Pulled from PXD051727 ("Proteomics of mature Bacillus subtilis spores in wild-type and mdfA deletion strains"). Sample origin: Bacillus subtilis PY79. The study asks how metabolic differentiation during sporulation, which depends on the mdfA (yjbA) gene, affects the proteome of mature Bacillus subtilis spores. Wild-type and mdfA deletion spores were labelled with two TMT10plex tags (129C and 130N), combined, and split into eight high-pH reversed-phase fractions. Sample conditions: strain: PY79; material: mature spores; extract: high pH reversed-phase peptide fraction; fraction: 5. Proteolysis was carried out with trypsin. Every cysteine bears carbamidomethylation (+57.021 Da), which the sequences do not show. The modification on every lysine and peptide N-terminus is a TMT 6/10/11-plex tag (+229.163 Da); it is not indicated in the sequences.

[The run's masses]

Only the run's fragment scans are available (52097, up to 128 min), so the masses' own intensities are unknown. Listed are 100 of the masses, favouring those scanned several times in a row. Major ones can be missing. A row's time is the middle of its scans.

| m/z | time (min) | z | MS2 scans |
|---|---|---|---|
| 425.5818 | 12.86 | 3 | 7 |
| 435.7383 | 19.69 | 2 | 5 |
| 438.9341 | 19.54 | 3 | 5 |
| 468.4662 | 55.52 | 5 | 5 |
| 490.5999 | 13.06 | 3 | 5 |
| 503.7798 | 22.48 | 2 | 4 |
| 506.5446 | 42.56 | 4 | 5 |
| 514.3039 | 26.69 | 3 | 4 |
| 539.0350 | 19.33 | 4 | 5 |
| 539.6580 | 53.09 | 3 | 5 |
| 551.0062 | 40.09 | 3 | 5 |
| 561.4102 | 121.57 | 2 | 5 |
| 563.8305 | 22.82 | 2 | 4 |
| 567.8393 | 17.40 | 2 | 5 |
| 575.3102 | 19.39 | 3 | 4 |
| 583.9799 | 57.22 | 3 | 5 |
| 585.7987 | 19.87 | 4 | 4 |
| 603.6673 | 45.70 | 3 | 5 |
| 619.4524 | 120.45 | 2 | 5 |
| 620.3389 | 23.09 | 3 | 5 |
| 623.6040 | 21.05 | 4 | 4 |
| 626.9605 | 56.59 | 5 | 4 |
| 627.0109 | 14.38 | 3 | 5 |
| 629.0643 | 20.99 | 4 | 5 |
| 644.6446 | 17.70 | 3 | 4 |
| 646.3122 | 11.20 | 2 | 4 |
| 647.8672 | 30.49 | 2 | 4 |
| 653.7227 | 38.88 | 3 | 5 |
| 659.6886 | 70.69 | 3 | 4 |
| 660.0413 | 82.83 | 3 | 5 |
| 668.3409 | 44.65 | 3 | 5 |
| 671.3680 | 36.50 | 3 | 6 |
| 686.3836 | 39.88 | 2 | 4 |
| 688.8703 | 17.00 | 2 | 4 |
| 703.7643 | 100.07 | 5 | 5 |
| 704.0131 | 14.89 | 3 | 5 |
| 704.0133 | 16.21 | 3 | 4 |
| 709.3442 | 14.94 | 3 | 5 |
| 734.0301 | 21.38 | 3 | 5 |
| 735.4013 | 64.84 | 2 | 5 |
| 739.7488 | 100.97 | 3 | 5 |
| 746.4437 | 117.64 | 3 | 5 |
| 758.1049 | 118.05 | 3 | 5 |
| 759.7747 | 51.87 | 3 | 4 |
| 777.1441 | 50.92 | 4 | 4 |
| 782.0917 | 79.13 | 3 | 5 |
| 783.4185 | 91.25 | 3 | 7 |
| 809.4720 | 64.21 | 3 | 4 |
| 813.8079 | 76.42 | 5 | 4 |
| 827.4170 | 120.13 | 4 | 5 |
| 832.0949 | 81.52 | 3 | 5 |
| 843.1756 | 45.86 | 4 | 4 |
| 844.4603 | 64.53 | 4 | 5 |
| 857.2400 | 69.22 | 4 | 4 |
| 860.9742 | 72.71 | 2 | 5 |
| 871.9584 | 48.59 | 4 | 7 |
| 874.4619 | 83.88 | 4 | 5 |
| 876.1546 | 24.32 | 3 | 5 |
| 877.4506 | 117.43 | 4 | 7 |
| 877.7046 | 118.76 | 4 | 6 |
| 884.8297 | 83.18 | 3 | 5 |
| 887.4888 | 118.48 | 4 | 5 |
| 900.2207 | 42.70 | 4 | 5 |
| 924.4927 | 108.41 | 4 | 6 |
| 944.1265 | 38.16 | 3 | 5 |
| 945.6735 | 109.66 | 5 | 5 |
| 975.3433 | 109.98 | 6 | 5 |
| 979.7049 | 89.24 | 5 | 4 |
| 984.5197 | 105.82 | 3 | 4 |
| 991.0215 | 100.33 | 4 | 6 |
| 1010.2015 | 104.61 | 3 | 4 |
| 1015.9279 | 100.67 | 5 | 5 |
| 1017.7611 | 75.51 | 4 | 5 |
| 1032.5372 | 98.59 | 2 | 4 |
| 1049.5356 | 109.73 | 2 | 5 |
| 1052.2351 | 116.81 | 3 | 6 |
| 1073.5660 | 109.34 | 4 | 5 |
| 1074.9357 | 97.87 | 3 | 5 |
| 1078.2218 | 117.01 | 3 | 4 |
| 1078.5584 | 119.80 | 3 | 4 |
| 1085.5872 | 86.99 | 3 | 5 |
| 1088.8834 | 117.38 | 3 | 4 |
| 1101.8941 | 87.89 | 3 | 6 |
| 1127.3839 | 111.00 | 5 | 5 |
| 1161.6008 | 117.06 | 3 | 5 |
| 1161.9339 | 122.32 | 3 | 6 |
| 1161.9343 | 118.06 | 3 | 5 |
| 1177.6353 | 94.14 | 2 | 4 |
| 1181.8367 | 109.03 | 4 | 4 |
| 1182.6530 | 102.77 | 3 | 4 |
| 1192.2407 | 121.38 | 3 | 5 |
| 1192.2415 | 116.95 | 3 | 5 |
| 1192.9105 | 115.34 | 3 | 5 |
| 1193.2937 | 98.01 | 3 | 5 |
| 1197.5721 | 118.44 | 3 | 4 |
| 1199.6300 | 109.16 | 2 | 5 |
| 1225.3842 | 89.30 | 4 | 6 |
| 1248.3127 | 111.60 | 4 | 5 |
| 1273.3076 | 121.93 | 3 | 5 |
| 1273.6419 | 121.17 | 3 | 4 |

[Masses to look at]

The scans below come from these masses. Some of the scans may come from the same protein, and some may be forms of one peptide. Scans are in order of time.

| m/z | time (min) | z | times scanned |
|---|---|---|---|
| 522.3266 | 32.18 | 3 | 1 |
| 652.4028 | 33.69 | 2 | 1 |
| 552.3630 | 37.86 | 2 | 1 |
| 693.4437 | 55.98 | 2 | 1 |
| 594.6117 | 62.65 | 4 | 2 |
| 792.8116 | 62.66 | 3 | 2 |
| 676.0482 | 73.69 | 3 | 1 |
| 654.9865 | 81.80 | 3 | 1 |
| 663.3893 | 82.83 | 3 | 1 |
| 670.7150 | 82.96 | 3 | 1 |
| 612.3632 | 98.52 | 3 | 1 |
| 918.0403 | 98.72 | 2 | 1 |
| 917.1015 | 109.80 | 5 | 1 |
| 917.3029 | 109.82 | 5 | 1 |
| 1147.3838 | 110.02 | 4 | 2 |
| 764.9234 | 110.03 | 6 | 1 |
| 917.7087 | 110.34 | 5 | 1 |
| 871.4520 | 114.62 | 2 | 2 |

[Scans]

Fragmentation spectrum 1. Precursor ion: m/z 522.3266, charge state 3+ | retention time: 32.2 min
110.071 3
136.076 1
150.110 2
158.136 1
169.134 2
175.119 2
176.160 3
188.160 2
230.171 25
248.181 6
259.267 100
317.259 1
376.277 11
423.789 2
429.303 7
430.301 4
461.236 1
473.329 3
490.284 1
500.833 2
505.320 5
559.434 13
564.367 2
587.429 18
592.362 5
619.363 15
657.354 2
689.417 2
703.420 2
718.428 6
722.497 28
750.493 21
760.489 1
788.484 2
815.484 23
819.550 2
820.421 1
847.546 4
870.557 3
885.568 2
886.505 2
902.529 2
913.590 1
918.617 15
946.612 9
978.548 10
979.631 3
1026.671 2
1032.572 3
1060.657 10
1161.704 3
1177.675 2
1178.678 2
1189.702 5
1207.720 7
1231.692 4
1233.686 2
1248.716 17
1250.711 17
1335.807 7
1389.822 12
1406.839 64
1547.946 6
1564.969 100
Likeliest peptide: KYPVNEK
Conf.: confident, 99%
Protein: Probable quorum-quenching lactonase YtnP (ytnP, O34760)
Ions assigned:
136.076,imm Y
230.171,tag ion
376.277,y1
505.320,y2
559.434,a1
587.429,b1
619.363,y3
718.428,y4
722.497,a2
750.493,b2
815.484,y5
819.550,a3
847.546,b3
918.617,a4
946.612,b4
978.548,y6
1060.657,b5
1161.704,a6
1189.702,b6
1564.969,precursor

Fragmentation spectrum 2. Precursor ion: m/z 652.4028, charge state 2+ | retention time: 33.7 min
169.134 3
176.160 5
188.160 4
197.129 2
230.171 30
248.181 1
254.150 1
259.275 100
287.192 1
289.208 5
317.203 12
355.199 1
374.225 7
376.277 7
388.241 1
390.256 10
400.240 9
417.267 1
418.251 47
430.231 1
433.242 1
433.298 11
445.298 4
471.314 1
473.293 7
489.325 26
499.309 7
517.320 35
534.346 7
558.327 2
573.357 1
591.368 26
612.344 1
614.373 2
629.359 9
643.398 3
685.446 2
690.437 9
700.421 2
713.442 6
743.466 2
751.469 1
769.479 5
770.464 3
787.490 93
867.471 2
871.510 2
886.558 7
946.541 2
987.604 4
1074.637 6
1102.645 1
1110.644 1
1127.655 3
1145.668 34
Likeliest peptide: STVPVGTGK
Conf.: confident, 99%
Protein: UDP-glucose 6-dehydrogenase TuaD (tuaD, O32271)
Ions assigned:
169.134,int(VP-CO)
197.129,int(VP)
230.171,tag ion
254.150,int(PVG)
289.208,a1
317.203,b1
355.199,int(PVGT)
376.277,y1
390.256,a2
400.240,b2-H2O
418.251,b2
433.298,y2
489.325,a3
499.309,b3-H2O
517.320,b3
534.346,y3
573.357,y4-H2O
591.368,y4
614.373,b4
643.398,precursor-H2O++
685.446,a5
690.437,y5
713.442,b5
769.479,y6-H2O
770.464,b6
787.490,y6
871.510,b7
886.558,y7
987.604,y8

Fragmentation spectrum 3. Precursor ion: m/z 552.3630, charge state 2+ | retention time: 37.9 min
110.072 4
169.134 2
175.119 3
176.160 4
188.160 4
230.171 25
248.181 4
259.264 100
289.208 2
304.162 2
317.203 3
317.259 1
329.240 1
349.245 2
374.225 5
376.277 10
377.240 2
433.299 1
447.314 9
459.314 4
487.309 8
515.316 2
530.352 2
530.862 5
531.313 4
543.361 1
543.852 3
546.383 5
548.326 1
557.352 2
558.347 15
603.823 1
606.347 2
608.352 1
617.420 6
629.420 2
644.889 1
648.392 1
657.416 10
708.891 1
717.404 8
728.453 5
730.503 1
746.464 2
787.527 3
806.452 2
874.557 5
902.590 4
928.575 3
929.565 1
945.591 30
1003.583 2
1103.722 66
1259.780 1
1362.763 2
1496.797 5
Likeliest peptide: SGLAVAK
Conf.: confident, 99%
Protein: PhoH-like protein (phoH, P46343)
Ions assigned:
230.171,tag ion
289.208,a1
317.203,b1
374.225,b2
376.277,y1
447.314,y2
459.314,a3
487.309,b3
530.352,a4
543.361,precursor-H2O++
543.852,precursor-NH3++
546.383,y3
558.347,b4
617.420,y4
629.420,a5
657.416,b5
728.453,b6
730.503,y5
787.527,y6
1103.722,precursor

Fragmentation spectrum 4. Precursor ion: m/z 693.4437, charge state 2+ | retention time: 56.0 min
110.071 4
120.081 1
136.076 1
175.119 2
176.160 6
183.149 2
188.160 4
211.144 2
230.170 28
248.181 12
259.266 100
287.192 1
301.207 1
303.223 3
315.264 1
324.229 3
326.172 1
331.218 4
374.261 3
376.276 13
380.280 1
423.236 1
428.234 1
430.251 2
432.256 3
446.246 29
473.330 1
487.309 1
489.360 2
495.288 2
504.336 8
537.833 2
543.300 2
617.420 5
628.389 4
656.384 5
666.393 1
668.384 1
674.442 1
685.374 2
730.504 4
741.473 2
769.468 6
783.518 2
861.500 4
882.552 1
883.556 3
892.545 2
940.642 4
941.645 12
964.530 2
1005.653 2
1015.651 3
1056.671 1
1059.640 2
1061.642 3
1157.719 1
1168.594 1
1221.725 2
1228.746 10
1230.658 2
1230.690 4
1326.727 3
Likeliest peptide: TDPILIQK
Conf.: confident, 99%
Protein: Probable quorum-quenching lactonase YtnP (ytnP, O34760)
Ions assigned:
230.170,tag ion
303.223,a1
324.229,int(PIL)
326.172,int(DPI)
331.218,b1
376.276,y1
428.234,b2-H2O
446.246,b2
487.309,y2-NH3
504.336,y2
543.300,b3
617.420,y3
628.389,a4
656.384,b4
730.504,y4
741.473,a5
769.468,b5
882.552,b6
940.642,y6

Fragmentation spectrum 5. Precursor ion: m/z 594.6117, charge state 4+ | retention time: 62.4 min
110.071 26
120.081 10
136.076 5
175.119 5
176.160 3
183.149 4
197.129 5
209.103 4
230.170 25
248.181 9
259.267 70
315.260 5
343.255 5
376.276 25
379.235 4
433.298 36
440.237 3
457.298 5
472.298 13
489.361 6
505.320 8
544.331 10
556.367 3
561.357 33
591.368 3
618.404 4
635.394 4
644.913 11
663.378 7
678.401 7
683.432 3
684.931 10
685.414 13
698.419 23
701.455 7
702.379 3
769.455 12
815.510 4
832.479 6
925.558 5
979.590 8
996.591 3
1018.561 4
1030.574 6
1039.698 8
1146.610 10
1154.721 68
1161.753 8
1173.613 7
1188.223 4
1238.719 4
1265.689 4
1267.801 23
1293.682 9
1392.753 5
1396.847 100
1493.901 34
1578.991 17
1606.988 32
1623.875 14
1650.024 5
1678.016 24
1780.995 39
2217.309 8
Likeliest peptide: IEPLKDIEPIAHQGK
Conf.: confident, 99%
Protein: Probable glycine dehydrogenase (decarboxylating) subunit 1 (gcvPA, P54376)
Ions assigned:
110.071,imm H
209.103,int(AH)
230.170,tag ion
315.260,a1
343.255,b1
376.276,y1
433.298,y2
472.298,b2
544.331,y3-NH3
561.357,y3
678.401,y14+++
683.432,int(PLKD)
698.419,y4
769.455,y5
925.558,int(PLKDIE)
979.590,y7
1039.698,b5
1154.721,b6
1188.223,precursor++
1267.801,b7
1396.847,b8
1493.901,b9
1578.991,a10
1606.988,b10
1650.024,a11
1678.016,b11

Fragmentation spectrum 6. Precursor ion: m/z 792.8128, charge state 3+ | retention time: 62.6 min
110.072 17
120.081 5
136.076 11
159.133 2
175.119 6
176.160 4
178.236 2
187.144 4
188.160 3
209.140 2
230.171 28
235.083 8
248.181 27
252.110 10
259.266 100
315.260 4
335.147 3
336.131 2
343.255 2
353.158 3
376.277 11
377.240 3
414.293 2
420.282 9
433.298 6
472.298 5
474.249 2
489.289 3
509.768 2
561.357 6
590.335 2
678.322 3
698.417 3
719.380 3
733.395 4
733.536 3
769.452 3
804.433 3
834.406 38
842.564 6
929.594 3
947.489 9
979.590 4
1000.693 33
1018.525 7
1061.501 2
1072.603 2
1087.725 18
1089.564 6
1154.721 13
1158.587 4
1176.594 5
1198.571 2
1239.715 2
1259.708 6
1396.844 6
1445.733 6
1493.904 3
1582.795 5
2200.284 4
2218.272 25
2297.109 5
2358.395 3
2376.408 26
Likeliest peptide: IEPLKDIEPIAHQGK at M+1
Conf.: probable, 90%
Protein: Probable glycine dehydrogenase (decarboxylating) subunit 1 (gcvPA, P54376)
Ions assigned:
110.072,imm H
230.171,tag ion
315.260,a1
343.255,b1
376.277,y1
433.298,y2
472.298,b2
561.357,y3
698.417,y4
769.452,y5
979.590,y7
1154.721,b6
1396.844,b8
1493.904,b9

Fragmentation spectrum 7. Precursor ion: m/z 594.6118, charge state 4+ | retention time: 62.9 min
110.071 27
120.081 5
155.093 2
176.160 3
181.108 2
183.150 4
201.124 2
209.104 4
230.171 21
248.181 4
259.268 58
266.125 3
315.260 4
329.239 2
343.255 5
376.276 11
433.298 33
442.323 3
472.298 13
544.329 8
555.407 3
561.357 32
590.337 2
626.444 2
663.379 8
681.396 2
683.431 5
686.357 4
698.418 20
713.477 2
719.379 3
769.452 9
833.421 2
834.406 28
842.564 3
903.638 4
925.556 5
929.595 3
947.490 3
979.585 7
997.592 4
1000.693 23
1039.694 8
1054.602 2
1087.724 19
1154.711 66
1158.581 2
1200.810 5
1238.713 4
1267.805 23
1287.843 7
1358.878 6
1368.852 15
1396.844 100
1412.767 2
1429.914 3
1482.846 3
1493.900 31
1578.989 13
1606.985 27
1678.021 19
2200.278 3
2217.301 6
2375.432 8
Same precursor as scan 5. The peaks in common include scan 5's b10, b11, y1, y2, y3, y4, y5 and y7.
Likeliest peptide: IEPLKDIEPIAHQGK
Conf.: confident, 99%
Protein: Probable glycine dehydrogenase (decarboxylating) subunit 1 (gcvPA, P54376)
Ions assigned:
110.071,imm H
181.108,int(AH-CO)
209.104,int(AH)
230.171,tag ion
266.125,int(HQ)
315.260,a1
343.255,b1
376.276,y1
433.298,y2
472.298,b2
544.329,y3-NH3
561.357,y3
683.431,int(PLKD)
698.418,y4
769.452,y5
925.556,int(PLKDIE)
979.585,y7
1039.694,b5
1154.711,b6
1267.805,b7
1368.852,a8
1396.844,b8
1493.900,b9
1578.989,a10
1606.985,b10
1678.021,b11
2375.432,precursor

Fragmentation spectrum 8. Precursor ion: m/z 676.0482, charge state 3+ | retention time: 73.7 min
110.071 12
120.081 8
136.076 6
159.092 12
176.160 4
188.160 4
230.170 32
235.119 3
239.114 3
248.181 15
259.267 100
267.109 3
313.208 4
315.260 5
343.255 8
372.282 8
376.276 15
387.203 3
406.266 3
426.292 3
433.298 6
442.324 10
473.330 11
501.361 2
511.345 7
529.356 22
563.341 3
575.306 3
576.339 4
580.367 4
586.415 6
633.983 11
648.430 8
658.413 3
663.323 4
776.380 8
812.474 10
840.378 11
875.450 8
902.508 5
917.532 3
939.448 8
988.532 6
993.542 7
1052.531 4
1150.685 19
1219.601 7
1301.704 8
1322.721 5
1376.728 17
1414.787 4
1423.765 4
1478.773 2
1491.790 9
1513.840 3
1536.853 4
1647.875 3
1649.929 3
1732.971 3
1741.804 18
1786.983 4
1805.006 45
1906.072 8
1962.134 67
Likeliest peptide: M[Oxidation]IITGDVSQIDLPK + a sodium ion in place of a proton (+21.982 Da) (site open)
Conf.: possible, 40%
Protein: PhoH-like protein (phoH, P46343), if the peptide is right
Ions assigned:
230.170,tag ion
376.276,y1
426.292,b2-CH4SO
473.330,y2
586.415,y3
812.474,b6-CH4SO
1322.721,y10
1376.728,b11-CH4SO
1423.765,y11
1536.853,y12
1649.929,y13

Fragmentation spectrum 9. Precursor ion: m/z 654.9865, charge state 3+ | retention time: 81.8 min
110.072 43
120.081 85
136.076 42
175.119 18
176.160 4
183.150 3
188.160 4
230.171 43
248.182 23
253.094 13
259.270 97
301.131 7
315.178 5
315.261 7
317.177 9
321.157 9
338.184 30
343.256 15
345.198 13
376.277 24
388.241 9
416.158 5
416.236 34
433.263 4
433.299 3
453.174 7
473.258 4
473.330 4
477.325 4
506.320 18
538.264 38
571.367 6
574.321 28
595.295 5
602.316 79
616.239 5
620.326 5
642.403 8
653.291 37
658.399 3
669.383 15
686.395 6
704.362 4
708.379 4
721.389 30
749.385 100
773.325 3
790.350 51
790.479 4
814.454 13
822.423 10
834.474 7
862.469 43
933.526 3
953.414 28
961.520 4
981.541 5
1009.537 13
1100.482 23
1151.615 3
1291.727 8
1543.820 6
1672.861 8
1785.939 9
Likeliest peptide: DAWFIFYHDAEYR at M+1
Conf.: confident, 99%
Protein: Probable quorum-quenching lactonase YtnP (ytnP, O34760)
Ions assigned:
110.072,imm H
120.081,imm F
136.076,imm Y
175.119,y1
230.171,tag ion
253.094,int(HD)
301.131,int(YH)
321.157,y2-NH3
338.184,y2
345.198,b1
388.241,a2
416.158,int(YHD)
416.236,b2
453.174,int(HDAE)
538.264,y4
574.321,a3
602.316,b3
653.291,y5
721.389,a4
749.385,b4
773.325,y6-NH3
790.350,y6
834.474,a5
862.469,b5
953.414,y7
981.541,a6
1009.537,b6
1100.482,y8

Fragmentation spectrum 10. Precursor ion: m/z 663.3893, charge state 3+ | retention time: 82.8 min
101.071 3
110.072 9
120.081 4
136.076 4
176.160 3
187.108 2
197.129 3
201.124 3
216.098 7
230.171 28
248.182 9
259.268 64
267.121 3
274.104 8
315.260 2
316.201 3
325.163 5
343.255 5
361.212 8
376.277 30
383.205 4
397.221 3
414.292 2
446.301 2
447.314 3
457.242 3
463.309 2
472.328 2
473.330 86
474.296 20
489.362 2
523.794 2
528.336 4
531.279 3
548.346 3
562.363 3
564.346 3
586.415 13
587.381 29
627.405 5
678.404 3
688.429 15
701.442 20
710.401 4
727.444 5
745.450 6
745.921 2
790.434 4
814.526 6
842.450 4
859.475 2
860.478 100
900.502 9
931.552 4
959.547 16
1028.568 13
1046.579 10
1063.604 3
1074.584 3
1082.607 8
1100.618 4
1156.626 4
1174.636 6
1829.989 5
Likeliest peptide: MIITGDVSQIDLPK
Conf.: confident, 99%
Protein: PhoH-like protein (phoH, P46343)
Ions assigned:
101.071,imm Q
187.108,int(VS)
216.098,int(SQ)
230.171,tag ion
274.104,int(TGD)
361.212,b1
376.277,y1
446.301,a2
473.330,y2
474.296,b2
586.415,y3
587.381,b3
688.429,b4
701.442,y4
727.444,b5-H2O
745.450,b5
814.526,y5
860.478,b6
931.552,a7
959.547,b7
1028.568,b8-H2O
1046.579,b8
1156.626,b9-H2O
1174.636,b9

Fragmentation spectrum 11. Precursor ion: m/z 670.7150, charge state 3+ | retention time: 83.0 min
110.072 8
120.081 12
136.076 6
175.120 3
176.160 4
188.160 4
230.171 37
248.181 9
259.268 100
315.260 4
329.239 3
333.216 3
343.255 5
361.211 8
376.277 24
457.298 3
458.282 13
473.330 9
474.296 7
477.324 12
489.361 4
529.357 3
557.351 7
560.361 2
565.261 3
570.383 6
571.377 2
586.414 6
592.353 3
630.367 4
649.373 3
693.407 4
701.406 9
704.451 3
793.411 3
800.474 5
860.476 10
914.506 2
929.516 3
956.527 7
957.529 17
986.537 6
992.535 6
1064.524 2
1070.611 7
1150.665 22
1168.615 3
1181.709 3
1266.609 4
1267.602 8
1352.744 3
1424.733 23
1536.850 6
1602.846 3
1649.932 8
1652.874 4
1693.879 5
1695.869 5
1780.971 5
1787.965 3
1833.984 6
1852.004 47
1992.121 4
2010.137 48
Likeliest peptide: MIITGDVSQIDLPK, carrying a sodium ion in place of a proton (+21.982 Da) at an undetermined site
Conf.: possible, 40%
Protein: PhoH-like protein (phoH, P46343), if the peptide is right
Ions assigned:
230.171,tag ion
333.216,a1
361.211,b1
376.277,y1
473.330,y2
474.296,b2
586.414,y3
860.476,b6
1150.665,y8
1424.733,b11
1536.850,y12
1649.932,y13
2010.137,precursor

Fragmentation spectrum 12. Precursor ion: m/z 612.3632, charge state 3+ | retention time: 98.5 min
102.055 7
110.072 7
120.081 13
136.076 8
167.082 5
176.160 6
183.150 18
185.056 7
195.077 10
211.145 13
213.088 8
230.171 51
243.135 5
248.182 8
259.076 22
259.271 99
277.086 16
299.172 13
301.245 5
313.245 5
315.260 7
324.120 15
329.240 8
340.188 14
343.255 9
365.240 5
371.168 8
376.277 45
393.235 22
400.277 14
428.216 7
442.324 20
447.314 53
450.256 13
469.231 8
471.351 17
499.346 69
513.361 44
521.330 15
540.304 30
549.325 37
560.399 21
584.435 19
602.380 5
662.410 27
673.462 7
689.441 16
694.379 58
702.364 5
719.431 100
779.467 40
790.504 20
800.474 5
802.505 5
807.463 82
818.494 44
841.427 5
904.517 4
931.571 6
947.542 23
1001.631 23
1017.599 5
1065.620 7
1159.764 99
Likeliest peptide: YFPGLPLEELAK
Conf.: confident, 99%
Protein: UDP-glucose 6-dehydrogenase TuaD (tuaD, O32271)
Ions assigned:
102.055,imm E
120.081,imm F
136.076,imm Y
230.171,tag ion
340.188,int(PLE)
365.240,a1
376.277,y1
393.235,b1
447.314,y2
469.231,int(PLEE)
540.304,b2
560.399,y3
689.441,y4
694.379,b4
779.467,a5
800.474,y5-H2O
807.463,b5
904.517,b6
931.571,y6
1017.599,b7

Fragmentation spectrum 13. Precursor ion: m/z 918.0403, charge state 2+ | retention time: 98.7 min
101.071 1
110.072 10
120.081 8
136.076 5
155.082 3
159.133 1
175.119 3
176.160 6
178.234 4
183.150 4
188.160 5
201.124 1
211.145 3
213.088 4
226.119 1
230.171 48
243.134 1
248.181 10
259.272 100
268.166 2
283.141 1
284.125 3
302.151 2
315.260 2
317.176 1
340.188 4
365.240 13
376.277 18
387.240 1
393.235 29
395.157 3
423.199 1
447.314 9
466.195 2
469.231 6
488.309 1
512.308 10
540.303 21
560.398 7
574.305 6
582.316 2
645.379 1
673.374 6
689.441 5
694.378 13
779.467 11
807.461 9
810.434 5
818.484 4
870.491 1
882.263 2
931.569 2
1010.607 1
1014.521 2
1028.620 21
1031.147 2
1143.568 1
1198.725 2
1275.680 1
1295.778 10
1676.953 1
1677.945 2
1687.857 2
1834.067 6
Same neutral mass as scan 12, at another charge and at about the same time. Recurring here: scan 12's b2, b4, b5, y1, y2, y3, y4 and y6.
Likeliest peptide: YFPGLPLEELAK
Conf.: confident, 99%
Protein: UDP-glucose 6-dehydrogenase TuaD (tuaD, O32271)
Ions assigned:
120.081,imm F
136.076,imm Y
230.171,tag ion
268.166,int(PGL)
302.151,int(FPG)
340.188,int(PLE)
365.240,a1
376.277,y1
393.235,b1
447.314,y2
469.231,int(PLEE)
512.308,a2
540.303,b2
560.398,y3
582.316,int(PLEEL)
689.441,y4
694.378,b4
779.467,a5
807.461,b5
818.484,y5
931.569,y6
1010.607,y7-H2O
1028.620,y7
1198.725,y9
1275.680,b9
1295.778,y10
Apparently also in the isolation window: GGTEVHFGEFGIQALEASWITNR, 3+, precursor 916.80. Ions: y1 175.119, b4 574.305, b5 673.374, b6 810.434, b8 1014.521, b9 1143.568

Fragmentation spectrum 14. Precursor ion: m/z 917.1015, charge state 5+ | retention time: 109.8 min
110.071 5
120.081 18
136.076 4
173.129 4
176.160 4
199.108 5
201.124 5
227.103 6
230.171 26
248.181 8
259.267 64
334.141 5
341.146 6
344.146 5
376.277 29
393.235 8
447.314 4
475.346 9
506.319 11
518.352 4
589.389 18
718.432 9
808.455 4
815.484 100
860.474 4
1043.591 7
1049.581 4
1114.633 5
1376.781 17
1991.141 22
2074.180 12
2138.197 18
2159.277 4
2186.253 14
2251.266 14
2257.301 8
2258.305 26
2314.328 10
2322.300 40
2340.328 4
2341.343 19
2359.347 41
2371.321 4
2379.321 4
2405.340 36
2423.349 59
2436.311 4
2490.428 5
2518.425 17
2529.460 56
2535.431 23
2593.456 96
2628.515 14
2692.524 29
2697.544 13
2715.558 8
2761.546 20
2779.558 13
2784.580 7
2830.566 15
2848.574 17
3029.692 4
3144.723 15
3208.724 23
Likeliest peptide: YLPATEKDKQEMLATIGISSIDDLFADIPENVK
Conf.: probable, 90%
Protein: a variant or close relative of Probable glycine dehydrogenase (decarboxylating) subunit 1 (gcvPA, P54376)
Ions assigned:
120.081,imm F
136.076,imm Y
230.171,tag ion
334.141,int(FAD)
341.146,int(PEN)
344.146,int(IDD)
376.277,y1
393.235,b1
475.346,y2
506.319,b2
589.389,y3
718.432,y4
815.484,y5
1043.591,y7
1114.633,y8
1376.781,b8
1991.141,b11

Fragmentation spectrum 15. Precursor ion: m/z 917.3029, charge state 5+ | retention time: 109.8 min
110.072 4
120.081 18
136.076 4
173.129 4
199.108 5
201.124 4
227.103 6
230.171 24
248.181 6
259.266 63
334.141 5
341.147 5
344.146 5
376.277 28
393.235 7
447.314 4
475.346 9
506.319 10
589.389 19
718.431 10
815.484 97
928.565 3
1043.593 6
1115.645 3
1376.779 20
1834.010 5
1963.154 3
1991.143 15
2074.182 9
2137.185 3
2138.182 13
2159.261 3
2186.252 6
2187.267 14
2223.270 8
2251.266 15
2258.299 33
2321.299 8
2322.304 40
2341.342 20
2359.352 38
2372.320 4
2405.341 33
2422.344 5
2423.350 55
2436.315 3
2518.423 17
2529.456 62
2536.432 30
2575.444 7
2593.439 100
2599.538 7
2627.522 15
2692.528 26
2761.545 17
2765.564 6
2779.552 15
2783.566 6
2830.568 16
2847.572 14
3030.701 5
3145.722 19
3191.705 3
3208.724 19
Likeliest peptide: YLPATEKDKQEMLATIGISSIDDLFADIPENVK at M+1
Conf.: likely, 70%
Other possibilities: YLPATEKDKQ[Deamidated]EMLATIGISSIDDLFADIPENVK (unlikely, 20%)
The extra dalton could be deamidation or an isotope peak.
Protein: a variant or close relative of Probable glycine dehydrogenase (decarboxylating) subunit 1 (gcvPA, P54376)
Ions assigned under the best match:
120.081,imm F
136.076,imm Y
230.171,tag ion
334.141,int(FAD)
341.147,int(PEN)
344.146,int(IDD)
376.277,y1
393.235,b1
475.346,y2
506.319,b2
589.389,y3
718.431,y4
815.484,y5
928.565,y6
1043.593,y7
1376.779,b8
1963.154,a11
1991.143,b11
2847.572,b20-NH3

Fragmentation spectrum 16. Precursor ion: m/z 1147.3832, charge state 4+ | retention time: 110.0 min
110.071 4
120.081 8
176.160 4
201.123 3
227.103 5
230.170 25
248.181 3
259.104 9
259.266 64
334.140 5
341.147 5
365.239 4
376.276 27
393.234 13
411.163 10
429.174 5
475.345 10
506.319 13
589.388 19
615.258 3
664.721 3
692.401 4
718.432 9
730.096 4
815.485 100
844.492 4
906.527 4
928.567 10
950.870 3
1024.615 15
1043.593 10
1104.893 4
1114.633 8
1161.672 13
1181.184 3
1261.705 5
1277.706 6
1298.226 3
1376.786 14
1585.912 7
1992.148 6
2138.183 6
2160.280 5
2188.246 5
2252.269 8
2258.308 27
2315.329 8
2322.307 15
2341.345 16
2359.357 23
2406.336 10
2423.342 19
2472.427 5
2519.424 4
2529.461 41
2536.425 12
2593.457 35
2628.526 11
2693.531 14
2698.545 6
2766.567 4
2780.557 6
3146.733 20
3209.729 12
Likeliest peptide: YLPATEKDKQEM[Oxidation]LATIGVSSIDDLFADIPENVK at M+3
Conf.: confident, 99%
Protein: Probable glycine dehydrogenase (decarboxylating) subunit 1 (gcvPA, P54376)
Ions assigned:
120.081,imm F
201.123,int(SI)
227.103,int(PE)
230.170,tag ion
334.140,int(FAD)
341.147,int(PEN)
365.239,a1
376.276,y1
393.234,b1
475.345,y2
506.319,b2
589.388,y3
718.432,y4
815.485,y5
928.567,y6
1043.593,y7
1114.633,y8
1261.705,y9
1376.786,b8
2138.183,b12
2258.308,b14-CH4SO
2322.307,b14
2359.357,b15-CH4SO
2406.336,b15-NH3
2423.342,b15
2472.427,b16-CH4SO
2519.424,b16-NH3
2529.461,b17-CH4SO
2536.425,b16
2593.457,b17
2628.526,b18-CH4SO
3209.729,b23

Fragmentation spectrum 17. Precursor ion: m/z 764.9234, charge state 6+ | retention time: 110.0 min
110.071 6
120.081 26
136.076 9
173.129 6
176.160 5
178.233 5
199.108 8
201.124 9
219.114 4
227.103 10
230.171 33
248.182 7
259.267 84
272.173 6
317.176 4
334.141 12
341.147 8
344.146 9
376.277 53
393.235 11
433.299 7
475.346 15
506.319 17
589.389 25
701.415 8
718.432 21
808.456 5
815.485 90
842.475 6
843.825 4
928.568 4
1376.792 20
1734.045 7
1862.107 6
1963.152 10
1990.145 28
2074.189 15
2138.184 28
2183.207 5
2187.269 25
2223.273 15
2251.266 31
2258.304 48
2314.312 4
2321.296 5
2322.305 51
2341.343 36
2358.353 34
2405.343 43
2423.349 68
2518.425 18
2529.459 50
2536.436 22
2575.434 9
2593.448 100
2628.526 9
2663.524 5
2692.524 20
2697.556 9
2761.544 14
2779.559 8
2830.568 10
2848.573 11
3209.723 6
Likeliest peptide: YLPATEKDKQEM[Oxidation]LATIGVSSIDDLFADIPENVK at M+1
Conf.: confident, 99%
Protein: Probable glycine dehydrogenase (decarboxylating) subunit 1 (gcvPA, P54376)
Ions assigned:
120.081,imm F
136.076,imm Y
173.129,int(SI-CO)
199.108,int(PE-CO)
201.124,int(SI)
219.114,int(FA)
227.103,int(PE)
230.171,tag ion
334.141,int(FAD)
341.147,int(PEN)
344.146,int(IDD)
376.277,y1
393.235,b1
475.346,y2
506.319,b2
589.389,y3
718.432,y4
808.456,b15+++
815.485,y5
928.568,y6
1376.792,b8
1734.045,b9
1862.107,b10
2074.189,b12-CH4SO
2138.184,b12
2187.269,b13-CH4SO
2223.273,a13
2251.266,b13
2258.304,b14-CH4SO
2322.305,b14
2405.343,b15-H2O
2423.349,b15
2518.425,b16-H2O
2529.459,b17-CH4SO
2536.436,b16
2575.434,b17-H2O
2593.448,b17
2628.526,b18-CH4SO
2692.524,b18
2761.544,b19-H2O
2779.559,b19
2848.573,b20-H2O
3209.723,b23

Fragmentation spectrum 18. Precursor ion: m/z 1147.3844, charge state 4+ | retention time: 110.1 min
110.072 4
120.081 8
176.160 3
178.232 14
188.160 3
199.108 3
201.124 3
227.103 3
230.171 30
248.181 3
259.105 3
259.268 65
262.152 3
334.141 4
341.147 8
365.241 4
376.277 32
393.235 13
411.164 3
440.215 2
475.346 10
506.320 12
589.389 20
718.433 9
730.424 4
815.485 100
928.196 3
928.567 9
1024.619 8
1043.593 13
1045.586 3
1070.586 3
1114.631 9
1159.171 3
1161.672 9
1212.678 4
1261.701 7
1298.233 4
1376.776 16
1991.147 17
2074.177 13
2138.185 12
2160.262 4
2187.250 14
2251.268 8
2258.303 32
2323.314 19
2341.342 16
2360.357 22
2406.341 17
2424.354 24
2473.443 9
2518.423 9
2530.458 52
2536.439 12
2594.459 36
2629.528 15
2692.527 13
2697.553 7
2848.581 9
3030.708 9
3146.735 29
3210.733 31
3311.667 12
Likeliest peptide: YLPATEKDKQEM[Oxidation]LATIGVSSIDDLFADIPENVK at M+3
Conf.: confident, 99%
Protein: Probable glycine dehydrogenase (decarboxylating) subunit 1 (gcvPA, P54376)
Ions assigned:
120.081,imm F
199.108,int(PE-CO)
201.124,int(SI)
227.103,int(PE)
230.171,tag ion
334.141,int(FAD)
341.147,int(PEN)
365.241,a1
376.277,y1
393.235,b1
440.215,int(PENV)
475.346,y2
506.320,b2
589.389,y3
718.433,y4
815.485,y5
928.567,y6
1043.593,y7
1070.586,b23+++
1114.631,y8
1261.701,y9
1376.776,b8
1991.147,b11
2074.177,b12-CH4SO
2138.185,b12
2251.268,b13
2258.303,b14-CH4SO
2406.341,b15-NH3
2518.423,b16-H2O
2536.439,b16
2692.527,b18
2848.581,b20-H2O
3030.708,b22-CH4SO

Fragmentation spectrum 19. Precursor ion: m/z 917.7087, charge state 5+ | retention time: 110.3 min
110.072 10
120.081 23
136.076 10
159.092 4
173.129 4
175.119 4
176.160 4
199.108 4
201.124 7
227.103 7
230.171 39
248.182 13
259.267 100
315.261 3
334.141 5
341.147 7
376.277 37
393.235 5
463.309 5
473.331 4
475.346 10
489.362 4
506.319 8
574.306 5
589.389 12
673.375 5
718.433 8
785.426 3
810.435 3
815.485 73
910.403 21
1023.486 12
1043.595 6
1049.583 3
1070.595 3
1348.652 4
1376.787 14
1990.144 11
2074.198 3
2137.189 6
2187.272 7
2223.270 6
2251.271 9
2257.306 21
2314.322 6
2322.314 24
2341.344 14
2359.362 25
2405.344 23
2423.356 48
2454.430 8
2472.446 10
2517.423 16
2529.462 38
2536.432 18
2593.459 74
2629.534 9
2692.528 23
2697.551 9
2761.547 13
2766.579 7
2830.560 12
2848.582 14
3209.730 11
Likeliest peptide: YLPATEKDKQEM[Oxidation]LATIGVSSIDDLFADIPENVK at M+1
Conf.: confident, 99%
Protein: Probable glycine dehydrogenase (decarboxylating) subunit 1 (gcvPA, P54376)
Ions assigned:
120.081,imm F
136.076,imm Y
173.129,int(SI-CO)
199.108,int(PE-CO)
201.124,int(SI)
227.103,int(PE)
230.171,tag ion
334.141,int(FAD)
341.147,int(PEN)
376.277,y1
393.235,b1
475.346,y2
506.319,b2
589.389,y3
718.433,y4
815.485,y5
1043.595,y7
1376.787,b8
2074.198,b12-CH4SO
2187.272,b13-CH4SO
2223.270,a13
2251.271,b13
2322.314,b14
2359.362,b15-CH4SO
2405.344,b15-H2O
2423.356,b15
2472.446,b16-CH4SO
2529.462,b17-CH4SO
2536.432,b16
2593.459,b17
2692.528,b18
2761.547,b19-H2O
2848.582,b20-H2O
3209.730,b23

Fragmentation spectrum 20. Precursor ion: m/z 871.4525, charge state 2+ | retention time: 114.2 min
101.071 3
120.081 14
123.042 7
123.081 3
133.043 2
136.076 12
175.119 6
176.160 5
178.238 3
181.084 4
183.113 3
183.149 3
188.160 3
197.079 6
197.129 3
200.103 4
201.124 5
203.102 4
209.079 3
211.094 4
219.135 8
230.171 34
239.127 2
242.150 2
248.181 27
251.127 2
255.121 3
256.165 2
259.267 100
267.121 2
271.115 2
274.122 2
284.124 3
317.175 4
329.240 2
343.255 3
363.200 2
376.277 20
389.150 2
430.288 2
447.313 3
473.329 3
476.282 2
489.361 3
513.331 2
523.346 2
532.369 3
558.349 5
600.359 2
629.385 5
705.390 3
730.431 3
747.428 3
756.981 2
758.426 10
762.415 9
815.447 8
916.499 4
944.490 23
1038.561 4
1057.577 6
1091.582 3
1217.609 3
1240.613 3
Likeliest peptide: no confident match

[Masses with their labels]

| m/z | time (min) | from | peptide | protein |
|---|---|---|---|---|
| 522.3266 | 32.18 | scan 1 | KYPVNEK | ytnP |
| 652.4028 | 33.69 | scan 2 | STVPVGTGK | tuaD |
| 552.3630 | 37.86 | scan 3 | SGLAVAK | phoH |
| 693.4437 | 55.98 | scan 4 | TDPILIQK | ytnP |
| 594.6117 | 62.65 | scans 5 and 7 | IEPLKDIEPIAHQGK | gcvPA |
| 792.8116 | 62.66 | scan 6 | IEPLKDIEPIAHQGK at M+1 | gcvPA |
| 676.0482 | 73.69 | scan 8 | M[Oxidation]IITGDVSQIDLPK and a sodium ion in place of a proton (+21.982 Da), position not fixed by the fragments (only a guess) | phoH, if the peptide is right |
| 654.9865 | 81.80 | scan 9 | DAWFIFYHDAEYR at M+1 | ytnP |
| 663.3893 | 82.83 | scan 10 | MIITGDVSQIDLPK | phoH |
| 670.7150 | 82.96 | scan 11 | MIITGDVSQIDLPK with a sodium ion in place of a proton (+21.982 Da) (unlocalised) (only a guess) | phoH, if the peptide is right |
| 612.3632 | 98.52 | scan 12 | YFPGLPLEELAK | tuaD |
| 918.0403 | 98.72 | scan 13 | YFPGLPLEELAK | tuaD |
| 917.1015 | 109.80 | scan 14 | YLPATEKDKQEMLATIGISSIDDLFADIPENVK | a variant or close relative of gcvPA |
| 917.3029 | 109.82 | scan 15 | YLPATEKDKQEMLATIGISSIDDLFADIPENVK at M+1 (uncertain) | a variant or close relative of gcvPA |
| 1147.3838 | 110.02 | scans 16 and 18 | YLPATEKDKQEM[Oxidation]LATIGVSSIDDLFADIPENVK at M+3 | gcvPA |
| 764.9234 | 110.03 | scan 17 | YLPATEKDKQEM[Oxidation]LATIGVSSIDDLFADIPENVK at M+1 | gcvPA |
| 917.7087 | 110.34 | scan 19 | YLPATEKDKQEM[Oxidation]LATIGVSSIDDLFADIPENVK at M+1 | gcvPA |
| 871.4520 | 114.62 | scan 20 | no label | - |

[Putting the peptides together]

- Scans 1, 4 and 9: 3 peptides of Probable quorum-quenching lactonase YtnP (ytnP, O34760). These scans cover residues 38-44, 51-58 and 250-262 of its 281 residues.
- Scans 2, 12 and 13: 2 peptides of UDP-glucose 6-dehydrogenase TuaD (tuaD, O32271). These scans cover residues 121-129 and 443-454 of its 461 residues.
- Scans 3 and 10: 2 peptides of PhoH-like protein (phoH, P46343). These scans cover residues 260-273 and 277-283 of its 319 residues. Scans 8 and 11 may belong here too.
- Scans 5, 6, 7, 14, 15, 16, 17, 18 and 19: 3 peptides of Probable glycine dehydrogenase (decarboxylating) subunit 1 (gcvPA, P54376) or of its close relatives.